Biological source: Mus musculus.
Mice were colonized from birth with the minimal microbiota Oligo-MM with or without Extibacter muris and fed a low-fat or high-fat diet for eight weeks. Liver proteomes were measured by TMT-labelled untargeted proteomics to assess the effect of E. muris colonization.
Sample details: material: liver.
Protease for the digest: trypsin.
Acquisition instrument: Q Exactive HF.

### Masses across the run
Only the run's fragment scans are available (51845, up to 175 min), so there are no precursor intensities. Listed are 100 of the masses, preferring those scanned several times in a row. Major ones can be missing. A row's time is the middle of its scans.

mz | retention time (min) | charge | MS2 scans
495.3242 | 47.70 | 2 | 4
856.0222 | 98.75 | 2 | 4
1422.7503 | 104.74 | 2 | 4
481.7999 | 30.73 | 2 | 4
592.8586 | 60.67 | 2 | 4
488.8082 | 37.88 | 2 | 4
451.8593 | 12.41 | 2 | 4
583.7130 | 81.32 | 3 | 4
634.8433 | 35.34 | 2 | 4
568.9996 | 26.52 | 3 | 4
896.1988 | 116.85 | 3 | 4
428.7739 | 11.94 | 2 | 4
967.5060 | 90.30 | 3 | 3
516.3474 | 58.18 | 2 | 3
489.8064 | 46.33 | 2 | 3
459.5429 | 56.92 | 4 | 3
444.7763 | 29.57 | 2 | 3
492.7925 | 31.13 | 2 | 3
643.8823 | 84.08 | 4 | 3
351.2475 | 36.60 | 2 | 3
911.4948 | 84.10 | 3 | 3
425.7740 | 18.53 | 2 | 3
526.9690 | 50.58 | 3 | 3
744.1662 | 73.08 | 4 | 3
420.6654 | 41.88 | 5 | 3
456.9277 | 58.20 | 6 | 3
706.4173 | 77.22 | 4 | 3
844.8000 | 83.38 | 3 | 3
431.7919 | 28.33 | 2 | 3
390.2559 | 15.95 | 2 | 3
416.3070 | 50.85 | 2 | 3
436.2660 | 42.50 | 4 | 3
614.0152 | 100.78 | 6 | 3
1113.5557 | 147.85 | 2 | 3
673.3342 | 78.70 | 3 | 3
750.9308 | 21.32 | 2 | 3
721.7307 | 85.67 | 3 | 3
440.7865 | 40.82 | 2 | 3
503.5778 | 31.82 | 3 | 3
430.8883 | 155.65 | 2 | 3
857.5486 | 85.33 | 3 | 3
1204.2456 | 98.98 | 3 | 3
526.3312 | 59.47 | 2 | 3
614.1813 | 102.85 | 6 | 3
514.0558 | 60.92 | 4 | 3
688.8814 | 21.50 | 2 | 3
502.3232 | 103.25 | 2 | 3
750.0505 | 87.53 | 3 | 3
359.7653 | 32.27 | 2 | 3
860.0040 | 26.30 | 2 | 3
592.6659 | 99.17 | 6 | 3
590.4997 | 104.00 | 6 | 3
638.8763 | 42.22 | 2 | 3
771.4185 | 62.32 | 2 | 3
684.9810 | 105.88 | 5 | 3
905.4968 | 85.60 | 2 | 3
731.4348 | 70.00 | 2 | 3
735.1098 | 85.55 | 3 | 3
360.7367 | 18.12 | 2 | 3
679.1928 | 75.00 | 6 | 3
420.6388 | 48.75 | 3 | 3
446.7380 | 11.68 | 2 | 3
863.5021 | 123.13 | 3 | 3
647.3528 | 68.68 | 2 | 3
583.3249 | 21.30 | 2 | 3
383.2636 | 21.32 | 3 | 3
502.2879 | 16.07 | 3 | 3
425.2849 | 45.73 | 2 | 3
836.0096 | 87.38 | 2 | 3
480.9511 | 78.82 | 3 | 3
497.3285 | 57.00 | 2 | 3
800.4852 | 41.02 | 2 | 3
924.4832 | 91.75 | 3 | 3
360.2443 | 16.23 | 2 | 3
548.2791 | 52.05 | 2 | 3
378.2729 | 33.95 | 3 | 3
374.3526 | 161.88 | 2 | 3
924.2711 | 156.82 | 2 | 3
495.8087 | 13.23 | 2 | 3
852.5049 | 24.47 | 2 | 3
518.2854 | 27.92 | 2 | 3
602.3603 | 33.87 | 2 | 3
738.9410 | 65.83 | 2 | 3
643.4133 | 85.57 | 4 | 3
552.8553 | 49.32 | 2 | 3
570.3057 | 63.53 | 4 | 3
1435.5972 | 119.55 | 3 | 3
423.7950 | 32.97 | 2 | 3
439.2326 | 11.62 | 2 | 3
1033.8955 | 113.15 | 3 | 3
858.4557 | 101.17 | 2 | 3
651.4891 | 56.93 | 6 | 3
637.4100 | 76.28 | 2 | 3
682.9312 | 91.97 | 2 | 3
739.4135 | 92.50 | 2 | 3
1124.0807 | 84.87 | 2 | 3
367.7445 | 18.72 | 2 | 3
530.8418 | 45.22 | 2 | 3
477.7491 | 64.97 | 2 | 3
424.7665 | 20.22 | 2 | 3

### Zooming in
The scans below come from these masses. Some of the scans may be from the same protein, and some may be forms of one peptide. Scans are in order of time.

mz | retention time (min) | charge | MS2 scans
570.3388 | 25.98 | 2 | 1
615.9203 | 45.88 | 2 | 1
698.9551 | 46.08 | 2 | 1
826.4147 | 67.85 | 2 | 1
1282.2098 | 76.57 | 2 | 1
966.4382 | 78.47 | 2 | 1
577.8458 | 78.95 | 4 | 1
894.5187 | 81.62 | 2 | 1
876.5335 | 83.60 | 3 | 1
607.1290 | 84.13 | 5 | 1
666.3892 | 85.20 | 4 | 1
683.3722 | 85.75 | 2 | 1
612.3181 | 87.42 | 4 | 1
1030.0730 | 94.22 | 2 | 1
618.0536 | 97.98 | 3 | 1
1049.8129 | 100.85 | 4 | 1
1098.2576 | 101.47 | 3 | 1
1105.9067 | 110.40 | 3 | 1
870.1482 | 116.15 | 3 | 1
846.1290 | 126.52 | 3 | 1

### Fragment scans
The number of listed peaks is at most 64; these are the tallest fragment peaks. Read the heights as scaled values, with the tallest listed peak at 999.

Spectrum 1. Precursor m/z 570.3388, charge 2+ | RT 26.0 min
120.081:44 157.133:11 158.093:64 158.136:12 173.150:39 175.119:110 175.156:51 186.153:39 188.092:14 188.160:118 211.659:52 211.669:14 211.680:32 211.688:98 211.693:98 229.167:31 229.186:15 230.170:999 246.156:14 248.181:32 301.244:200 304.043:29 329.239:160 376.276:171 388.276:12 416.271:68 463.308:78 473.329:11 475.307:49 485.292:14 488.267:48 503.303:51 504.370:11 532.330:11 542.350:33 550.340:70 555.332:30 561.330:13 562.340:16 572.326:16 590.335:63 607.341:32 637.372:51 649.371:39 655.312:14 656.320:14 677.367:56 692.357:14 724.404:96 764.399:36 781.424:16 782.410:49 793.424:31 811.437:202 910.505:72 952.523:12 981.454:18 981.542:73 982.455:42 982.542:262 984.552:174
Plausible peptides:
1. [TMT6plex]-VSSSSSK[TMT6plex]: 0.99
Annotated peaks:
- 376.276: y1
- 463.308: y2
- 550.340: y3
- 637.372: y4
- 724.404: y5
- 811.437: y6
- 329.239: b1
- 416.271: b2
- 503.303: b3
- 590.335: b4
- 677.367: b5
- 764.399: b6
- 532.330: y3-H2O
- 793.424: y6-H2O
- 485.292: b3-H2O
- 572.326: b4-H2O
- 301.244: a1
- 388.276: a2
- 475.307: a3
- 562.340: a4
- 649.371: a5
- 561.330: precursor-H2O^2+
- 230.170: tag ion

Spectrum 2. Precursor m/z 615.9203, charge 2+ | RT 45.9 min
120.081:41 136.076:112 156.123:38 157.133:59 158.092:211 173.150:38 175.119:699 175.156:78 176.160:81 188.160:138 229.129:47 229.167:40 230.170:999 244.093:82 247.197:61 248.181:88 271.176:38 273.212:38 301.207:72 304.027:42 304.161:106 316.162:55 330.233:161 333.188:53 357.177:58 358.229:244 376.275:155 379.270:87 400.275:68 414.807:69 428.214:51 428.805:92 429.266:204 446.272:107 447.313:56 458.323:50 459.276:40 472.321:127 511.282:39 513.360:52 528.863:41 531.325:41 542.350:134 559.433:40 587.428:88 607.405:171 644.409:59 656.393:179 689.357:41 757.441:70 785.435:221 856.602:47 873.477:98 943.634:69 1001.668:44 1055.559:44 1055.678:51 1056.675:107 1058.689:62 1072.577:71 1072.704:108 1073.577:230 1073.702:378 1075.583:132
Plausible peptides:
1. [TMT6plex]-K[TMT6plex]LGVSIR: 0.95
Annotated peaks:
- 175.119: y1
- 531.325: y5
- 644.409: y6
- 587.428: b1
- 856.602: b4
- 428.805: b4^2+
- 943.634: b5
- 472.321: b5^2+
- 528.863: b6^2+
- 158.092: y1-NH3
- 271.176: y2-NH3
- 559.433: a1
- 607.405: precursor-NH3^2+
- 230.170: tag ion

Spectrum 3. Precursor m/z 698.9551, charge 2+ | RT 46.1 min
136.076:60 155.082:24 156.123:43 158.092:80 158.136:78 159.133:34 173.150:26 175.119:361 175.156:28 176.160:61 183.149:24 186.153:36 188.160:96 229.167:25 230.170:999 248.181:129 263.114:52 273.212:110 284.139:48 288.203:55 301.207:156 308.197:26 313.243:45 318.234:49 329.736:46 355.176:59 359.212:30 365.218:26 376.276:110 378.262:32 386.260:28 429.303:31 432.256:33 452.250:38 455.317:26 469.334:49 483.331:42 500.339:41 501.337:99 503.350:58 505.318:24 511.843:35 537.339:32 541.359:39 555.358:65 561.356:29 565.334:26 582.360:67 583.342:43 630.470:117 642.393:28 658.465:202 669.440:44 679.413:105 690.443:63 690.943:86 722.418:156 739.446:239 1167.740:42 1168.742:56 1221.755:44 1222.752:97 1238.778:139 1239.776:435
Plausible peptides:
1. [TMT6plex]-AK[TMT6plex]PPLGSLR: 0.99
Annotated peaks:
- 175.119: y1
- 288.203: y2
- 432.256: y4
- 642.393: y6
- 739.446: y7
- 301.207: b1
- 658.465: b2
- 483.331: b5^2+
- 511.843: b6^2+
- 555.358: b7^2+
- 158.092: y1-NH3
- 722.418: y7-NH3
- 273.212: a1
- 630.470: a2
- 690.443: precursor-NH3^2+
- 308.197: int. PPL
- 365.218: int. PPLG
- 452.250: int. PPLGS
- 565.334: int. PPLGSL
- 230.170: tag ion
- 690.943: precursor-NH3^2+ isotope

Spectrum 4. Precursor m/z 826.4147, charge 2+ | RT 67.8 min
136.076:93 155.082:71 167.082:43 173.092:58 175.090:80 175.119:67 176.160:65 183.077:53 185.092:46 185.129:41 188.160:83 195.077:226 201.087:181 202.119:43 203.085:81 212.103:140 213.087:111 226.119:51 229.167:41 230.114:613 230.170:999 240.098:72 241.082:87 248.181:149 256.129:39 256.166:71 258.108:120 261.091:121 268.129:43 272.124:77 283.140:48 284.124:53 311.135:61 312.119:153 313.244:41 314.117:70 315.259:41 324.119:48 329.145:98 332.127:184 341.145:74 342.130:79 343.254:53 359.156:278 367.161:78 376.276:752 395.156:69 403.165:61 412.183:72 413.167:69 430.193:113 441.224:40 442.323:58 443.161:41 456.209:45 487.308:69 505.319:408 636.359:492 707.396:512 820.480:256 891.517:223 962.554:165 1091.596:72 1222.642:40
Plausible peptides:
1. TQEAMEAALAMEK[TMT6plex]: 0.99
Annotated peaks:
- 376.276: y1
- 505.319: y2
- 636.359: y3
- 707.396: y4
- 820.480: y5
- 891.517: y6
- 962.554: y7
- 1091.596: y8
- 1222.642: y9
- 230.114: b2
- 359.156: b3
- 430.193: b4
- 487.308: y2-H2O
- 212.103: b2-H2O
- 213.087: b2-NH3
- 341.145: b3-H2O
- 342.130: b3-NH3
- 412.183: b4-H2O
- 413.167: b4-NH3
- 202.119: a2
- 173.092: int. EA-CO
- 175.090: int. AM-CO
- 183.077: int. EA-H2O
- 185.129: int. AL
- 201.087: int. EA
- 203.085: int. AM
- 240.098: int. QE-H2O
- 256.166: int. AAL
- 258.108: int. QE
- 261.091: int. ME
- 272.124: int. EAA
- 311.135: int. QEA-H2O
- 314.117: int. EAM-H2O
- 329.145: int. QEA
- 332.127: int. EAM
- 403.165: int. AMEA
- 230.170: tag ion

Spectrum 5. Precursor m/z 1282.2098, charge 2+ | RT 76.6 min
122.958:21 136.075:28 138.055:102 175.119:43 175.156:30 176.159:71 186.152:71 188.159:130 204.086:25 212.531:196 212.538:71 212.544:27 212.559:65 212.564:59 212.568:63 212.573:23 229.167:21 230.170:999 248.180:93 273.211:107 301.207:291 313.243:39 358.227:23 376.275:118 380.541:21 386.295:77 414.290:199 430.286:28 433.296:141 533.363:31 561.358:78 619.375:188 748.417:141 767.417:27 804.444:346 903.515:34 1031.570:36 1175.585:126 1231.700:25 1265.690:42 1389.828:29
Plausible peptides:
1. [TMT6plex]-ALFQDVQK[TMT6plex]PSQDEWGK[TMT6plex]: 0.99
Annotated peaks:
- 376.275: y1
- 433.296: y2
- 619.375: y3
- 748.417: y4
- 1175.585: y8
- 301.207: b1
- 414.290: b2
- 561.358: b3
- 804.444: b5
- 903.515: b6
- 1031.570: b7
- 273.211: a1
- 386.295: a2
- 533.363: a3
- 230.170: tag ion

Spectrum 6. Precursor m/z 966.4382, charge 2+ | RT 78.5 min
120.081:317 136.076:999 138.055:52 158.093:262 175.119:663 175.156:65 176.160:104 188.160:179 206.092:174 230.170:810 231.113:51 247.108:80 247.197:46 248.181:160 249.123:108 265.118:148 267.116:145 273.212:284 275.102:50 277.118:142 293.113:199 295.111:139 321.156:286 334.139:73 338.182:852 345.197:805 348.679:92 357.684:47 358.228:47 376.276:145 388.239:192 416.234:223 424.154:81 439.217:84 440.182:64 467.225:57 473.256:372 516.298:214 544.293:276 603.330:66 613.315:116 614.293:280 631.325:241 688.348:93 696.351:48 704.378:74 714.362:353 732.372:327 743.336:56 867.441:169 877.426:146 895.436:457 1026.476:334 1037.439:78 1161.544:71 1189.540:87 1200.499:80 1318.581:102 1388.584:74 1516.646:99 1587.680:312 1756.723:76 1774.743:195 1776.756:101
Plausible peptides:
1. [TMT6plex]-DAGASTYMYEFEYR: 0.99
Annotated peaks:
- 175.119: y1
- 338.182: y2
- 467.225: y3
- 614.293: y4
- 743.336: y5
- 1037.439: y7
- 1200.499: y8
- 1388.584: y10
- 1516.646: y12
- 1587.680: y13
- 345.197: b1
- 416.234: b2
- 473.256: b3
- 544.293: b4
- 631.325: b5
- 732.372: b6
- 895.436: b7
- 1026.476: b8
- 1189.540: b9
- 1318.581: b10
- 158.093: y1-NH3
- 321.156: y2-NH3
- 613.315: b5-H2O
- 714.362: b6-H2O
- 877.426: b7-H2O
- 388.239: a2
- 516.298: a4
- 603.330: a5
- 704.378: a6
- 867.441: a7
- 1161.544: a9
- 247.108: int. TY-H2O
- 249.123: int. EF-CO
- 265.118: int. TY
- 267.116: int. YM-CO
- 275.102: int. YE-H2O
- 277.118: int. EF
- 293.113: int. YE
- 295.111: int. YM
- 424.154: int. MYE
- 440.182: int. YEF
- 120.081: imm. F
- 136.076: imm. Y
- 230.170: tag ion

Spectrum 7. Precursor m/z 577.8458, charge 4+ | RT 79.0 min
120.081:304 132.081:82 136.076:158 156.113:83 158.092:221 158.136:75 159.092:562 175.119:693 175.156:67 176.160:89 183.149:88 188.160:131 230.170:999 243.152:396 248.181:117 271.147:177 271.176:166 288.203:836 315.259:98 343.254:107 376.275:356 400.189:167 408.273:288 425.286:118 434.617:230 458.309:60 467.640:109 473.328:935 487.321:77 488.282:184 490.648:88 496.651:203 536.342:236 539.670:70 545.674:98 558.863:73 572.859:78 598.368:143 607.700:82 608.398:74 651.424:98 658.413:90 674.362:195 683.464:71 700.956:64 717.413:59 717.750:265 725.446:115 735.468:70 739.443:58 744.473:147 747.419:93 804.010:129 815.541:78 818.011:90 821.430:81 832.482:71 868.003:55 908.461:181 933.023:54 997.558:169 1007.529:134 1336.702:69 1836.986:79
Plausible peptides:
1. [TMT6plex]-LK[TMT6plex]DK[TMT6plex]EVSFWAELR: 0.99
Annotated peaks:
- 175.119: y1
- 288.203: y2
- 488.282: y4
- 674.362: y5
- 821.430: y6
- 908.461: y7
- 1007.529: y8
- 747.419: y10^2+
- 343.254: b1
- 815.541: b3
- 408.273: b3^2+
- 651.424: b5^2+
- 434.617: b5^3+
- 700.956: b6^2+
- 467.640: b6^3+
- 744.473: b7^2+
- 496.651: b7^3+
- 818.011: b8^2+
- 545.674: b8^3+
- 607.700: b9^3+
- 158.092: y1-NH3
- 271.176: y2-NH3
- 735.468: b7-H2O^2+
- 315.259: a1
- 120.081: imm. F
- 159.092: imm. W
- 230.170: tag ion

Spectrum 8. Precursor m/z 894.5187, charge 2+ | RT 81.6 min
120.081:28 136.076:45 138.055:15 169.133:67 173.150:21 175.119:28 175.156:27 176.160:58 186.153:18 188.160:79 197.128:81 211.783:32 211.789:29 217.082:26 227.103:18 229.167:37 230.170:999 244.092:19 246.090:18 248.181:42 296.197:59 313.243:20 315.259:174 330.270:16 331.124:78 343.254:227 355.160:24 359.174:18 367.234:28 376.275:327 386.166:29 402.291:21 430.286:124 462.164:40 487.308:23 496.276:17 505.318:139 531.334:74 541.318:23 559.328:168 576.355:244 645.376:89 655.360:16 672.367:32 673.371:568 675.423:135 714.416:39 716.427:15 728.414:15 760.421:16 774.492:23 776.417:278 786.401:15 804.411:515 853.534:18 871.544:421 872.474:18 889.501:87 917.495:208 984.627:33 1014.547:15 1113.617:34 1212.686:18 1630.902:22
Plausible peptides:
1. [TMT6plex]-ISENMIPVVAEK[TMT6plex]: 0.99
Annotated peaks:
- 376.275: y1
- 505.318: y2
- 576.355: y3
- 675.423: y4
- 774.492: y5
- 871.544: y6
- 984.627: y7
- 343.254: b1
- 430.286: b2
- 559.328: b3
- 673.371: b4
- 804.411: b5
- 917.495: b6
- 1014.547: b7
- 1113.617: b8
- 1212.686: b9
- 487.308: y2-H2O
- 853.534: y6-H2O
- 541.318: b3-H2O
- 655.360: b4-H2O
- 786.401: b5-H2O
- 315.259: a1
- 402.291: a2
- 531.334: a3
- 645.376: a4
- 776.417: a5
- 889.501: a6
- 169.133: int. PV-CO
- 197.128: int. PV
- 217.082: int. SE
- 244.092: int. EN
- 246.090: int. NM
- 296.197: int. PVV
- 331.124: int. SEN
- 359.174: int. NMI
- 367.234: int. PVVA
- 462.164: int. SENM
- 496.276: int. PVVAE
- 230.170: tag ion

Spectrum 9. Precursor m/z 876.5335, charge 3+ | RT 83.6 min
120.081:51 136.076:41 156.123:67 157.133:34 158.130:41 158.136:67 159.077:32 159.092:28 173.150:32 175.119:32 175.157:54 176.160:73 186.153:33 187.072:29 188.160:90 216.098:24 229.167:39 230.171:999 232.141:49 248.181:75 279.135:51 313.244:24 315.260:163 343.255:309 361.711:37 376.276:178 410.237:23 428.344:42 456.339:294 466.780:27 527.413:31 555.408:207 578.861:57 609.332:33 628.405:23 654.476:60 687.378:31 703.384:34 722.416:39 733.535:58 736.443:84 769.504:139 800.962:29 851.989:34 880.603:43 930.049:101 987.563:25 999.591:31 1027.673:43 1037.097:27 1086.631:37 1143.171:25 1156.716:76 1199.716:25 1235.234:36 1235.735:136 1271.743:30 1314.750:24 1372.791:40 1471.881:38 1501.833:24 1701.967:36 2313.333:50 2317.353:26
Plausible peptides:
1. [TMT6plex]-LLVVDK[TMT6plex]ETDEFFK[TMT6plex]K[TMT6plex]: 0.99
Annotated peaks:
- 376.276: y1
- 733.535: y2
- 880.603: y3
- 1027.673: y4
- 1156.716: y5
- 578.861: y5^2+
- 1271.743: y6
- 1372.791: y7
- 1501.833: y8
- 930.049: y9^2+
- 987.563: y10^2+
- 1037.097: y11^2+
- 1086.631: y12^2+
- 1143.171: y13^2+
- 343.255: b1
- 456.339: b2
- 555.408: b3
- 654.476: b4
- 769.504: b5
- 628.405: b7^2+
- 1471.881: b9
- 736.443: b9^2+
- 800.962: b10^2+
- 315.260: a1
- 428.344: a2
- 527.413: a3
- 703.384: int. DK[TMT6plex]ET
- 120.081: imm. F
- 230.171: tag ion

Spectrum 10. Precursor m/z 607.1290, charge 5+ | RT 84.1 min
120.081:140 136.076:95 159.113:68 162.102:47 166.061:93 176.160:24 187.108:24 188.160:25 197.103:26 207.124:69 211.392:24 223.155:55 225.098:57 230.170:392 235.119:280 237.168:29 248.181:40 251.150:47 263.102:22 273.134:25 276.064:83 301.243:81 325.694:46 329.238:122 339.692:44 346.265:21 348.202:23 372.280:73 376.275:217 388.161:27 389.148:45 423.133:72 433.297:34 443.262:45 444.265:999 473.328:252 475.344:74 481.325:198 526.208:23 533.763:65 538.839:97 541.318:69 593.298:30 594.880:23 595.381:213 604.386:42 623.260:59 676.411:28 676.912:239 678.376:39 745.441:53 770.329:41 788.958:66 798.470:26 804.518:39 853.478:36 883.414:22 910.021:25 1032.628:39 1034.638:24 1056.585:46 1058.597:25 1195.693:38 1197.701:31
Plausible peptides:
1. [TMT6plex]-VDPHLC[Carbamidomethyl]DFLESHYLDK[TMT6plex]EVK[TMT6plex]: 0.99
Annotated peaks:
- 376.275: y1
- 475.344: y2
- 604.386: y3
- 481.325: y4^2+
- 538.839: y5^2+
- 595.381: y6^2+
- 676.912: y7^2+
- 745.441: y8^2+
- 788.958: y9^2+
- 853.478: y10^2+
- 910.021: y11^2+
- 329.238: b1
- 444.265: b2
- 541.318: b3
- 678.376: b4
- 339.692: b4^2+
- 533.763: b7^2+
- 301.243: a1
- 197.103: int. SH-CO
- 207.124: int. PH-CO
- 223.155: int. HL-CO
- 225.098: int. SH
- 235.119: int. PH
- 251.150: int. HL
- 263.102: int. DF
- 276.064: int. C[Carbamidomethyl]D
- 348.202: int. PHL
- 388.161: int. SHY
- 389.148: int. LC[Carbamidomethyl]D
- 423.133: int. C[Carbamidomethyl]DF
- 526.208: int. HLC[Carbamidomethyl]D
- 623.260: int. PHLC[Carbamidomethyl]D
- 770.329: int. PHLC[Carbamidomethyl]DF
- 120.081: imm. F
- 136.076: imm. Y
- 230.170: tag ion

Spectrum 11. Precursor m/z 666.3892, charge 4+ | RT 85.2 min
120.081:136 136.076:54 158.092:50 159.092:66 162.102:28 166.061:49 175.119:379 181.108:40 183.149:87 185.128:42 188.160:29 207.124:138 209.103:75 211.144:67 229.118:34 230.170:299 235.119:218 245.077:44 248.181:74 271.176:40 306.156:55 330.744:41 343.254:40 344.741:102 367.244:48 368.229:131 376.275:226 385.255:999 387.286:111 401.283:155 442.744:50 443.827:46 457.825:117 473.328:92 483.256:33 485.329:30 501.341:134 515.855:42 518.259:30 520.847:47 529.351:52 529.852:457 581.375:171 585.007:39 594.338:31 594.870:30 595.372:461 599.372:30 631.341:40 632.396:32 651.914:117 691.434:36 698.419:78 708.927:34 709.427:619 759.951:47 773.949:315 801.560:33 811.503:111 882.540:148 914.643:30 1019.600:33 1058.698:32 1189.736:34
Plausible peptides:
1. [TMT6plex]-K[TMT6plex]TLISGMIDEPHAIVVDPLR: 0.99
Annotated peaks:
- 175.119: y1
- 385.255: y3
- 698.419: y6
- 811.503: y7
- 882.540: y8
- 1019.600: y9
- 344.741: b2^2+
- 801.560: b3
- 401.283: b3^2+
- 914.643: b4
- 457.825: b4^2+
- 501.341: b5^2+
- 1058.698: b6
- 529.852: b6^2+
- 1189.736: b7
- 595.372: b7^2+
- 651.914: b8^2+
- 709.427: b9^2+
- 773.949: b10^2+
- 594.338: b12^3+
- 158.092: y1-NH3
- 271.176: y2-NH3
- 367.244: y3-H2O
- 368.229: y3-NH3
- 483.256: y4-NH3
- 520.847: b6-H2O^2+
- 181.108: int. HA-CO
- 183.149: int. PL-CO
- 185.128: int. AI
- 207.124: int. PH-CO
- 209.103: int. HA
- 211.144: int. PL
- 229.118: int. ID
- 235.119: int. PH
- 245.077: int. DE
- 306.156: int. PHA
- 230.170: tag ion

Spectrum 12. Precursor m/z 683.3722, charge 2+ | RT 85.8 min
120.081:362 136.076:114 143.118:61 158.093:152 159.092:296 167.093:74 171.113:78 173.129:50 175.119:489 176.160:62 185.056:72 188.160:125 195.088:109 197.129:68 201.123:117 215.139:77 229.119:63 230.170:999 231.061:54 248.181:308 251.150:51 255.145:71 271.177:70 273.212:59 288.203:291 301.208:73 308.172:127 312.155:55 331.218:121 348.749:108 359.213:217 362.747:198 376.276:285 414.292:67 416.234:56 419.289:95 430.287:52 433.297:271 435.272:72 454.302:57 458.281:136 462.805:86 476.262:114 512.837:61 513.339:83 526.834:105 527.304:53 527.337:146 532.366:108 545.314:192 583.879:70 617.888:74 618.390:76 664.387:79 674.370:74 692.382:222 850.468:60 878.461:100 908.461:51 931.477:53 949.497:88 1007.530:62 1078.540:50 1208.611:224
Compared with scan 7, the neutral mass is about 942.62 Da lighter. Recurring here: that scan's y1, y2, y7 and y8.
Plausible peptides:
1. [TMT6plex]-EVSFWAELR: 0.99
Annotated peaks:
- 175.119: y1
- 288.203: y2
- 908.461: y7
- 1007.530: y8
- 359.213: b1
- 458.281: b2
- 545.314: b3
- 692.382: b4
- 878.461: b5
- 949.497: b6
- 1078.540: b7
- 158.093: y1-NH3
- 271.177: y2-NH3
- 527.304: b3-H2O
- 331.218: a1
- 430.287: a2
- 664.387: a4
- 850.468: a5
- 120.081: imm. F
- 159.092: imm. W
- 230.170: tag ion

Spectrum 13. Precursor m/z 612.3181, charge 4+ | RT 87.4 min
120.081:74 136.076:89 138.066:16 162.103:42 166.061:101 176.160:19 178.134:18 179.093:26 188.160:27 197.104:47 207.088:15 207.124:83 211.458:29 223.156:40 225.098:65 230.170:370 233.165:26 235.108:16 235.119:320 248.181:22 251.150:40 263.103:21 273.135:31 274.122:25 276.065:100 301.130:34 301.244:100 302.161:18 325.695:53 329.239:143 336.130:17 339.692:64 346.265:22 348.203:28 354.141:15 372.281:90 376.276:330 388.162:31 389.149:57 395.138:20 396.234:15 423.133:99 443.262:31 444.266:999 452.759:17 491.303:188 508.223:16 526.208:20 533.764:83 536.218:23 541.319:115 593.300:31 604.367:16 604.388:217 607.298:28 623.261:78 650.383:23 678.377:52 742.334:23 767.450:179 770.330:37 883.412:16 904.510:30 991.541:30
Compared with scan 10, this peptide measures about 585.37 Da lighter. The peaks in common include that scan's b1, b2, b3, b4, b4^2+, b7^2+ and y1. Shifted by that mass, divided by the ion's charge: scan 10's y8^2+ to 452.759 (y5^2+ here).
Plausible peptides:
1. [TMT6plex]-VDPHLC[Carbamidomethyl]DFLESHYLDK[TMT6plex]: 0.99
Annotated peaks:
- 376.276: y1
- 491.303: y2
- 604.388: y3
- 767.450: y4
- 904.510: y5
- 452.759: y5^2+
- 991.541: y6
- 329.239: b1
- 444.266: b2
- 541.319: b3
- 678.377: b4
- 339.692: b4^2+
- 396.234: b5^2+
- 533.764: b7^2+
- 607.298: b8^2+
- 301.244: a1
- 650.383: a4
- 197.104: int. SH-CO
- 207.088: int. SH-H2O
- 207.124: int. PH-CO
- 223.156: int. HL-CO
- 225.098: int. SH
- 235.108: int. DF-CO
- 235.119: int. PH
- 251.150: int. HL
- 263.103: int. DF
- 273.135: int. HY-CO
- 274.122: int. LC[Carbamidomethyl]
- 276.065: int. C[Carbamidomethyl]D
- 301.130: int. HY
- 336.130: int. ESH-H2O
- 348.203: int. PHL
- 354.141: int. ESH
- 388.162: int. SHY
- 389.149: int. LC[Carbamidomethyl]D
- 423.133: int. C[Carbamidomethyl]DF
- 526.208: int. HLC[Carbamidomethyl]D
- 536.218: int. LC[Carbamidomethyl]DF
- 623.261: int. PHLC[Carbamidomethyl]D
- 770.330: int. PHLC[Carbamidomethyl]DF
- 120.081: imm. F
- 136.076: imm. Y
- 230.170: tag ion

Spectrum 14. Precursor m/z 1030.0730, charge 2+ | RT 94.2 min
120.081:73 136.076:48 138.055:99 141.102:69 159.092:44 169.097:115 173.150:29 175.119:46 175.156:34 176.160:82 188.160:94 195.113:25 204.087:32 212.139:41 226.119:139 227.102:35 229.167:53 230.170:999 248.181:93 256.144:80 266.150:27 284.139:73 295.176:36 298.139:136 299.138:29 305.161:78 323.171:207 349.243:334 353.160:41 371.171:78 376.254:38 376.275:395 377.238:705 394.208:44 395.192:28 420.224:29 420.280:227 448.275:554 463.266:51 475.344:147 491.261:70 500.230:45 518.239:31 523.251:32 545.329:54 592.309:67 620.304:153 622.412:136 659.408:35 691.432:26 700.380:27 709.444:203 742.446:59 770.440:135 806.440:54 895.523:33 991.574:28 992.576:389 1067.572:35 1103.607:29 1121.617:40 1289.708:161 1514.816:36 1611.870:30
Plausible peptides:
1. [TMT6plex]-FAPPQPAEPWSFVK[TMT6plex]: 0.99
Annotated peaks:
- 376.275: y1
- 475.344: y2
- 622.412: y3
- 709.444: y4
- 895.523: y5
- 992.576: y6
- 1121.617: y7
- 1289.708: y9
- 1514.816: y11
- 1611.870: y12
- 806.440: y12^2+
- 377.238: b1
- 448.275: b2
- 545.329: b3
- 770.440: b5
- 1067.572: b8
- 691.432: y4-H2O
- 1103.607: y7-H2O
- 700.380: y10-H2O^2+
- 349.243: a1
- 420.280: a2
- 742.446: a5
- 141.102: int. AP-CO
- 169.097: int. AP
- 195.113: int. PP
- 226.119: int. PQ
- 227.102: int. EP
- 256.144: int. PW-CO
- 266.150: int. APP
- 284.139: int. PW
- 298.139: int. PAE
- 323.171: int. PPQ
- 353.160: int. PWS-H2O
- 371.171: int. PWS
- 394.208: int. APPQ
- 395.192: int. PAEP
- 420.224: int. PPQP
- 491.261: int. PPQPA
- 518.239: int. PWSF
- 523.251: int. PQPAE
- 620.304: int. PPQPAE
- 120.081: imm. F
- 159.092: imm. W
- 230.170: tag ion

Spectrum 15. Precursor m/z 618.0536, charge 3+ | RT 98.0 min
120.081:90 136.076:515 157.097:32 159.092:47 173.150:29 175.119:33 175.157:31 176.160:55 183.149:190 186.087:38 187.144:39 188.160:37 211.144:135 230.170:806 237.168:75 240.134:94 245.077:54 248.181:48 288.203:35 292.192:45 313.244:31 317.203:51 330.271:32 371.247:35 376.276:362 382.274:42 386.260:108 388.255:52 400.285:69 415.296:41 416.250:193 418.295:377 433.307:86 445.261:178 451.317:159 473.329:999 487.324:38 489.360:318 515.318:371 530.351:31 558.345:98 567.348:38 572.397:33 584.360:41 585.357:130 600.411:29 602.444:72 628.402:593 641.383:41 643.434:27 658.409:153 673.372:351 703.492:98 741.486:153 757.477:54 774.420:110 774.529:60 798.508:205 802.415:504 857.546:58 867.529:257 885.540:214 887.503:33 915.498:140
Plausible peptides:
1. [TMT6plex]-WVLIGSPLVGQPK[TMT6plex]: 0.99
Annotated peaks:
- 376.276: y1
- 473.329: y2
- 237.168: y2^2+
- 658.409: y4
- 757.477: y5
- 416.250: b1
- 515.318: b2
- 628.402: b3
- 741.486: b4
- 798.508: b5
- 885.540: b6
- 584.360: y3-NH3
- 641.383: y4-NH3
- 867.529: b6-H2O
- 388.255: a1
- 487.324: a2
- 600.411: a3
- 857.546: a6
- 157.097: int. VG
- 183.149: int. PL-CO
- 186.087: int. GQ
- 211.144: int. PL
- 159.092: imm. W
- 230.170: tag ion

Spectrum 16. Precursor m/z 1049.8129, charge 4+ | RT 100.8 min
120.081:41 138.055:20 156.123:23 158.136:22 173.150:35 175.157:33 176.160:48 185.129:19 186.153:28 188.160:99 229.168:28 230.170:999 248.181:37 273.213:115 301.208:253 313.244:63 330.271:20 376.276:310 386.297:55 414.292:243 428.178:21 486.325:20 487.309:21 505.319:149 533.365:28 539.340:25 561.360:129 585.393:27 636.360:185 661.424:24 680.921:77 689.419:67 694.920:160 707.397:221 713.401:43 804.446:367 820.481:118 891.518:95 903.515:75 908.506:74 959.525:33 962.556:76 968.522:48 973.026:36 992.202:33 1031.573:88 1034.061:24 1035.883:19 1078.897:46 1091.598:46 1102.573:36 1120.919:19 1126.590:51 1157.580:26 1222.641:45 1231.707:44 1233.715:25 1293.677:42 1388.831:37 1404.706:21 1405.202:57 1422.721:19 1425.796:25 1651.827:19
Against scan 5, the neutral mass is about 1632.82 Da heavier. Recurring here: scan 5's b1, b2, b3, b5, b6, b7 and y1.
Plausible peptides:
1. [TMT6plex]-ALFQDVQK[TMT6plex]PSQDEWGK[TMT6plex]TQEAMEAALAMEK[TMT6plex]: 0.99
Annotated peaks:
- 376.276: y1
- 505.319: y2
- 636.360: y3
- 707.397: y4
- 820.481: y5
- 891.518: y6
- 962.556: y7
- 1091.598: y8
- 1222.641: y9
- 1293.677: y10
- 1422.721: y11
- 1651.827: y13
- 1126.590: y16^2+
- 1404.706: y21^2+
- 301.208: b1
- 414.292: b2
- 561.360: b3
- 689.419: b4
- 804.446: b5
- 903.515: b6
- 1031.573: b7
- 1388.831: b8
- 694.920: b8^2+
- 908.506: b12^2+
- 973.026: b13^2+
- 968.522: b19^3+
- 992.202: b20^3+
- 1035.883: b21^3+
- 1078.897: b22^3+
- 1102.573: b23^3+
- 487.309: y2-H2O
- 273.213: a1
- 386.297: a2
- 533.365: a3
- 661.424: a4
- 185.129: int. AL
- 428.178: int. PSQD
- 486.325: int. QK[TMT6plex]
- 585.393: int. VQK[TMT6plex]
- 120.081: imm. F
- 230.170: tag ion
- 1405.202: y21^2+ isotope

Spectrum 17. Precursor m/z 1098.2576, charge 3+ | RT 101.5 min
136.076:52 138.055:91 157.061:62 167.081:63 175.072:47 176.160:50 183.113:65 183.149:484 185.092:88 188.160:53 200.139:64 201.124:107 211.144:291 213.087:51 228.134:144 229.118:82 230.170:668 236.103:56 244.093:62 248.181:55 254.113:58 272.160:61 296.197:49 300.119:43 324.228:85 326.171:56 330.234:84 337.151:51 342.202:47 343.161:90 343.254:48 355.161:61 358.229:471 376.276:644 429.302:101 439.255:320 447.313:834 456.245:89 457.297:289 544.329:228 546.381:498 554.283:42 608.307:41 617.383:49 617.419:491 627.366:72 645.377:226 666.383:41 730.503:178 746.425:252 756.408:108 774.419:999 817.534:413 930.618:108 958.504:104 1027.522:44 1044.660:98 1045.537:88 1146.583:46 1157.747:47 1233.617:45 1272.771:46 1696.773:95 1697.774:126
Plausible peptides:
1. [TMT6plex]-QVSTEPSSTSSSSSDPILDLNISLAVAK[TMT6plex] picked at isotope +1: 0.99
Annotated peaks:
- 376.276: y1
- 447.313: y2
- 546.381: y3
- 617.419: y4
- 730.503: y5
- 817.534: y6
- 930.618: y7
- 1044.660: y8
- 1157.747: y9
- 1272.771: y10
- 358.229: b1
- 457.297: b2
- 544.329: b3
- 645.377: b4
- 774.419: b5
- 958.504: b7
- 1045.537: b8
- 1146.583: b9
- 1233.617: b10
- 1696.773: b15
- 627.366: b4-H2O
- 756.408: b5-H2O
- 1027.522: b8-H2O
- 330.234: a1
- 429.302: a2
- 617.383: a4
- 746.425: a5
- 157.061: int. SS-H2O
- 167.081: int. PS-H2O
- 175.072: int. SS
- 183.113: int. IS-H2O
- 183.149: int. PI-CO
- 185.092: int. PS
- 200.139: int. LN-CO
- 201.124: int. IS
- 211.144: int. PI
- 213.087: int. DP
- 228.134: int. LN
- 229.118: int. LD
- 272.160: int. SLA
- 300.119: int. SDP
- 324.228: int. PIL
- 326.171: int. DPI
- 342.202: int. ILD
- 343.161: int. DLN
- 439.255: int. DPIL
- 456.245: int. LDLN
- 666.383: int. PILDLN
- 230.170: tag ion
- 1697.774: b15 isotope

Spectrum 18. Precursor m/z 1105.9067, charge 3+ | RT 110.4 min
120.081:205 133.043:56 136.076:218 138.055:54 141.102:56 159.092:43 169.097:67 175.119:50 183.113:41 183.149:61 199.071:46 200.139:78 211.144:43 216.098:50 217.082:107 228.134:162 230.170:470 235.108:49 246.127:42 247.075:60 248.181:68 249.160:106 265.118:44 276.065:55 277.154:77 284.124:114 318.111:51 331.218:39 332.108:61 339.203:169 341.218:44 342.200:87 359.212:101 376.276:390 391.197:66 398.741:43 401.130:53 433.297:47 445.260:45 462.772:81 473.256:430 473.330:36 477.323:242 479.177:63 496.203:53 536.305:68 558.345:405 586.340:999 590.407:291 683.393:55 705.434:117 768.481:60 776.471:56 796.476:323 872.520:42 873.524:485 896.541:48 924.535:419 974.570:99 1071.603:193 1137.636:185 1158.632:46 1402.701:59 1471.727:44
Plausible peptides:
1. [TMT6plex]-ENIPLQFSEDC[Carbamidomethyl]LYLNIYTPADLTK[TMT6plex]: 0.90
Annotated peaks:
- 376.276: y1
- 477.323: y2
- 590.407: y3
- 705.434: y4
- 776.471: y5
- 873.524: y6
- 974.570: y7
- 1137.636: y8
- 359.212: b1
- 473.256: b2
- 586.340: b3
- 683.393: b4
- 796.476: b5
- 924.535: b6
- 1071.603: b7
- 1158.632: b8
- 1402.701: b10
- 331.218: a1
- 445.260: a2
- 558.345: a3
- 768.481: a5
- 896.541: a6
- 141.102: int. PA-CO
- 169.097: int. PA
- 183.149: int. IP-CO
- 199.071: int. SE-H2O
- 200.139: int. NI-CO
- 211.144: int. IP
- 217.082: int. SE
- 228.134: int. NI
- 235.108: int. FS
- 249.160: int. LY-CO
- 265.118: int. YT
- 276.065: int. DC[Carbamidomethyl]
- 277.154: int. LY
- 284.124: int. PAD
- 332.108: int. SED
- 339.203: int. PLQ
- 341.218: int. LNI
- 391.197: int. YLN
- 479.177: int. FSED
- 120.081: imm. F
- 133.043: imm. C(cam)
- 136.076: imm. Y
- 230.170: tag ion

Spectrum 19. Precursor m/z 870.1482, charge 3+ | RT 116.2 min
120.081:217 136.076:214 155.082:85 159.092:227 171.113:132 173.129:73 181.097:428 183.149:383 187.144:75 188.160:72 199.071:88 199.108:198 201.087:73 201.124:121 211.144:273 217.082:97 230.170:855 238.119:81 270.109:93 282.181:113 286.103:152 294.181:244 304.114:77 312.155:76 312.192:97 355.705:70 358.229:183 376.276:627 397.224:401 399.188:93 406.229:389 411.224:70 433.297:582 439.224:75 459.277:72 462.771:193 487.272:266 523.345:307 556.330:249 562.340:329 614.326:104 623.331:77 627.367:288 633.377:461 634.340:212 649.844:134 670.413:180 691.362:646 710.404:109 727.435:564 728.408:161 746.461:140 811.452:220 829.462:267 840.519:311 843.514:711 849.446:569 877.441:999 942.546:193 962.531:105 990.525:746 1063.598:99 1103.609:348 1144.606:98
Plausible peptides:
1. [TMT6plex]-QEFGWIIPTLMGYPLAEGK[TMT6plex]: 0.99
Annotated peaks:
- 376.276: y1
- 433.297: y2
- 562.340: y3
- 633.377: y4
- 746.461: y5
- 843.514: y6
- 1063.598: y8
- 358.229: b1
- 487.272: b2
- 634.340: b3
- 691.362: b4
- 877.441: b5
- 990.525: b6
- 1103.609: b7
- 459.277: a2
- 849.446: a5
- 962.531: a6
- 171.113: int. PT-CO
- 181.097: int. PT-H2O
- 183.149: int. IP-CO
- 199.108: int. PT
- 201.087: int. AE
- 211.144: int. IP
- 282.181: int. PLA
- 294.181: int. IPT-H2O
- 312.192: int. IPT
- 411.224: int. PLAE
- 120.081: imm. F
- 136.076: imm. Y
- 159.092: imm. W
- 230.170: tag ion

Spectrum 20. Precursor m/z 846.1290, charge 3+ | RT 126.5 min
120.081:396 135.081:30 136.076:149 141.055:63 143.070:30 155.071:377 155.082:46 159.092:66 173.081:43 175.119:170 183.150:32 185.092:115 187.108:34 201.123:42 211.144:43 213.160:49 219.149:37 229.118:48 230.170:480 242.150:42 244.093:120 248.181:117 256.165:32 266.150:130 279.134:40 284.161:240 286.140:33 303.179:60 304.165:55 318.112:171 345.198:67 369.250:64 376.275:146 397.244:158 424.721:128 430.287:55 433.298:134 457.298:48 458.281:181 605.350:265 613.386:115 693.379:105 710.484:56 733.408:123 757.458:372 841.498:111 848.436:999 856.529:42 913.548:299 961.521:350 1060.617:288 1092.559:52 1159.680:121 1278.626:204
Plausible peptides:
1. [TMT6plex]-DLFQDLMADVVFGVPSVIVSR: 0.99
Annotated peaks:
- 175.119: y1
- 757.458: y7
- 856.529: y8
- 913.548: y9
- 1060.617: y10
- 1159.680: y11
- 345.198: b1
- 458.281: b2
- 605.350: b3
- 733.408: b4
- 848.436: b5
- 961.521: b6
- 1092.559: b7
- 1278.626: b9
- 430.287: a2
- 185.092: int. PS
- 187.108: int. SV
- 201.123: int. DL-CO
- 213.160: int. VI
- 229.118: int. DL
- 244.093: int. QD
- 266.150: int. VPS-H2O
- 284.161: int. VPS
- 286.140: int. ADV
- 304.165: int. VFG
- 318.112: int. MAD
- 397.244: int. PSVI
- 120.081: imm. F
- 230.170: tag ion

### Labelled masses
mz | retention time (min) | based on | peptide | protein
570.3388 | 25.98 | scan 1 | [TMT6plex]-VSSSSSK[TMT6plex] | a variant or close relative of Srsf4
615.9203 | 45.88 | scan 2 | [TMT6plex]-K[TMT6plex]LGVSIR | Nherf1
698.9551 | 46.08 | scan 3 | [TMT6plex]-AK[TMT6plex]PPLGSLR | Ces1d (or a close relative)
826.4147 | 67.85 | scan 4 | TQEAMEAALAMEK[TMT6plex] | Ftl1
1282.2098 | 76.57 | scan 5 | [TMT6plex]-ALFQDVQK[TMT6plex]PSQDEWGK[TMT6plex] | Ftl1
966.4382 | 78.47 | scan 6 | [TMT6plex]-DAGASTYMYEFEYR | Ces1d
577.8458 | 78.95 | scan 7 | [TMT6plex]-LK[TMT6plex]DK[TMT6plex]EVSFWAELR | Ces1d
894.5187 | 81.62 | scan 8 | [TMT6plex]-ISENMIPVVAEK[TMT6plex] | Ces1d
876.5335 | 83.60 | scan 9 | [TMT6plex]-LLVVDK[TMT6plex]ETDEFFK[TMT6plex]K[TMT6plex] | Nherf1
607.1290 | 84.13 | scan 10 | [TMT6plex]-VDPHLC[Carbamidomethyl]DFLESHYLDK[TMT6plex]EVK[TMT6plex] | a variant or close relative of Ftl1
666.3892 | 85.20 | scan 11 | [TMT6plex]-K[TMT6plex]TLISGMIDEPHAIVVDPLR | Lrp1
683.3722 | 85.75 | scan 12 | [TMT6plex]-EVSFWAELR | Ces1d
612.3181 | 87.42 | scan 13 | [TMT6plex]-VDPHLC[Carbamidomethyl]DFLESHYLDK[TMT6plex] | a variant or close relative of Ftl1
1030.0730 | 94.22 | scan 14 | [TMT6plex]-FAPPQPAEPWSFVK[TMT6plex] | Ces1d (or a close relative)
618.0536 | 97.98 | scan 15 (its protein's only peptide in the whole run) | [TMT6plex]-WVLIGSPLVGQPK[TMT6plex] | Itga1 (rests on one peptide)
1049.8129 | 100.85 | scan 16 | [TMT6plex]-ALFQDVQK[TMT6plex]PSQDEWGK[TMT6plex]TQEAMEAALAMEK[TMT6plex] | Ftl1
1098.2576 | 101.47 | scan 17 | [TMT6plex]-QVSTEPSSTSSSSSDPILDLNISLAVAK[TMT6plex] picked at isotope +1 | Nherf1
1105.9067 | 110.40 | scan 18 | [TMT6plex]-ENIPLQFSEDC[Carbamidomethyl]LYLNIYTPADLTK[TMT6plex] | Ces1d
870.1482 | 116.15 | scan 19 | [TMT6plex]-QEFGWIIPTLMGYPLAEGK[TMT6plex] | Ces1d
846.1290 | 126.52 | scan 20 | [TMT6plex]-DLFQDLMADVVFGVPSVIVSR | Ces1d

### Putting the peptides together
- Scans 2, 9 and 17: 3 peptides of Na(+)/H(+) exchange regulatory cofactor NHE-RF1 (Nherf1, P70441). These scans cover residues 101-107, 223-236 and 301-328 of its 355 residues.
- Scans 3, 6, 7, 8, 12, 14, 18, 19 and 20: 9 peptides of Carboxylesterase 1D (Ces1d, Q8VCT4). These scans cover residues 56-78, 106-129, 352-370, 389-400, 413-433, 437-450 and 537-549 of its 565 residues. 2 of the peptides could also come from a close relative.
- Scans 4, 5, 10, 13 and 16: 5 peptides of Ferritin light chain 1 (Ftl1, P29391) or of its close relatives.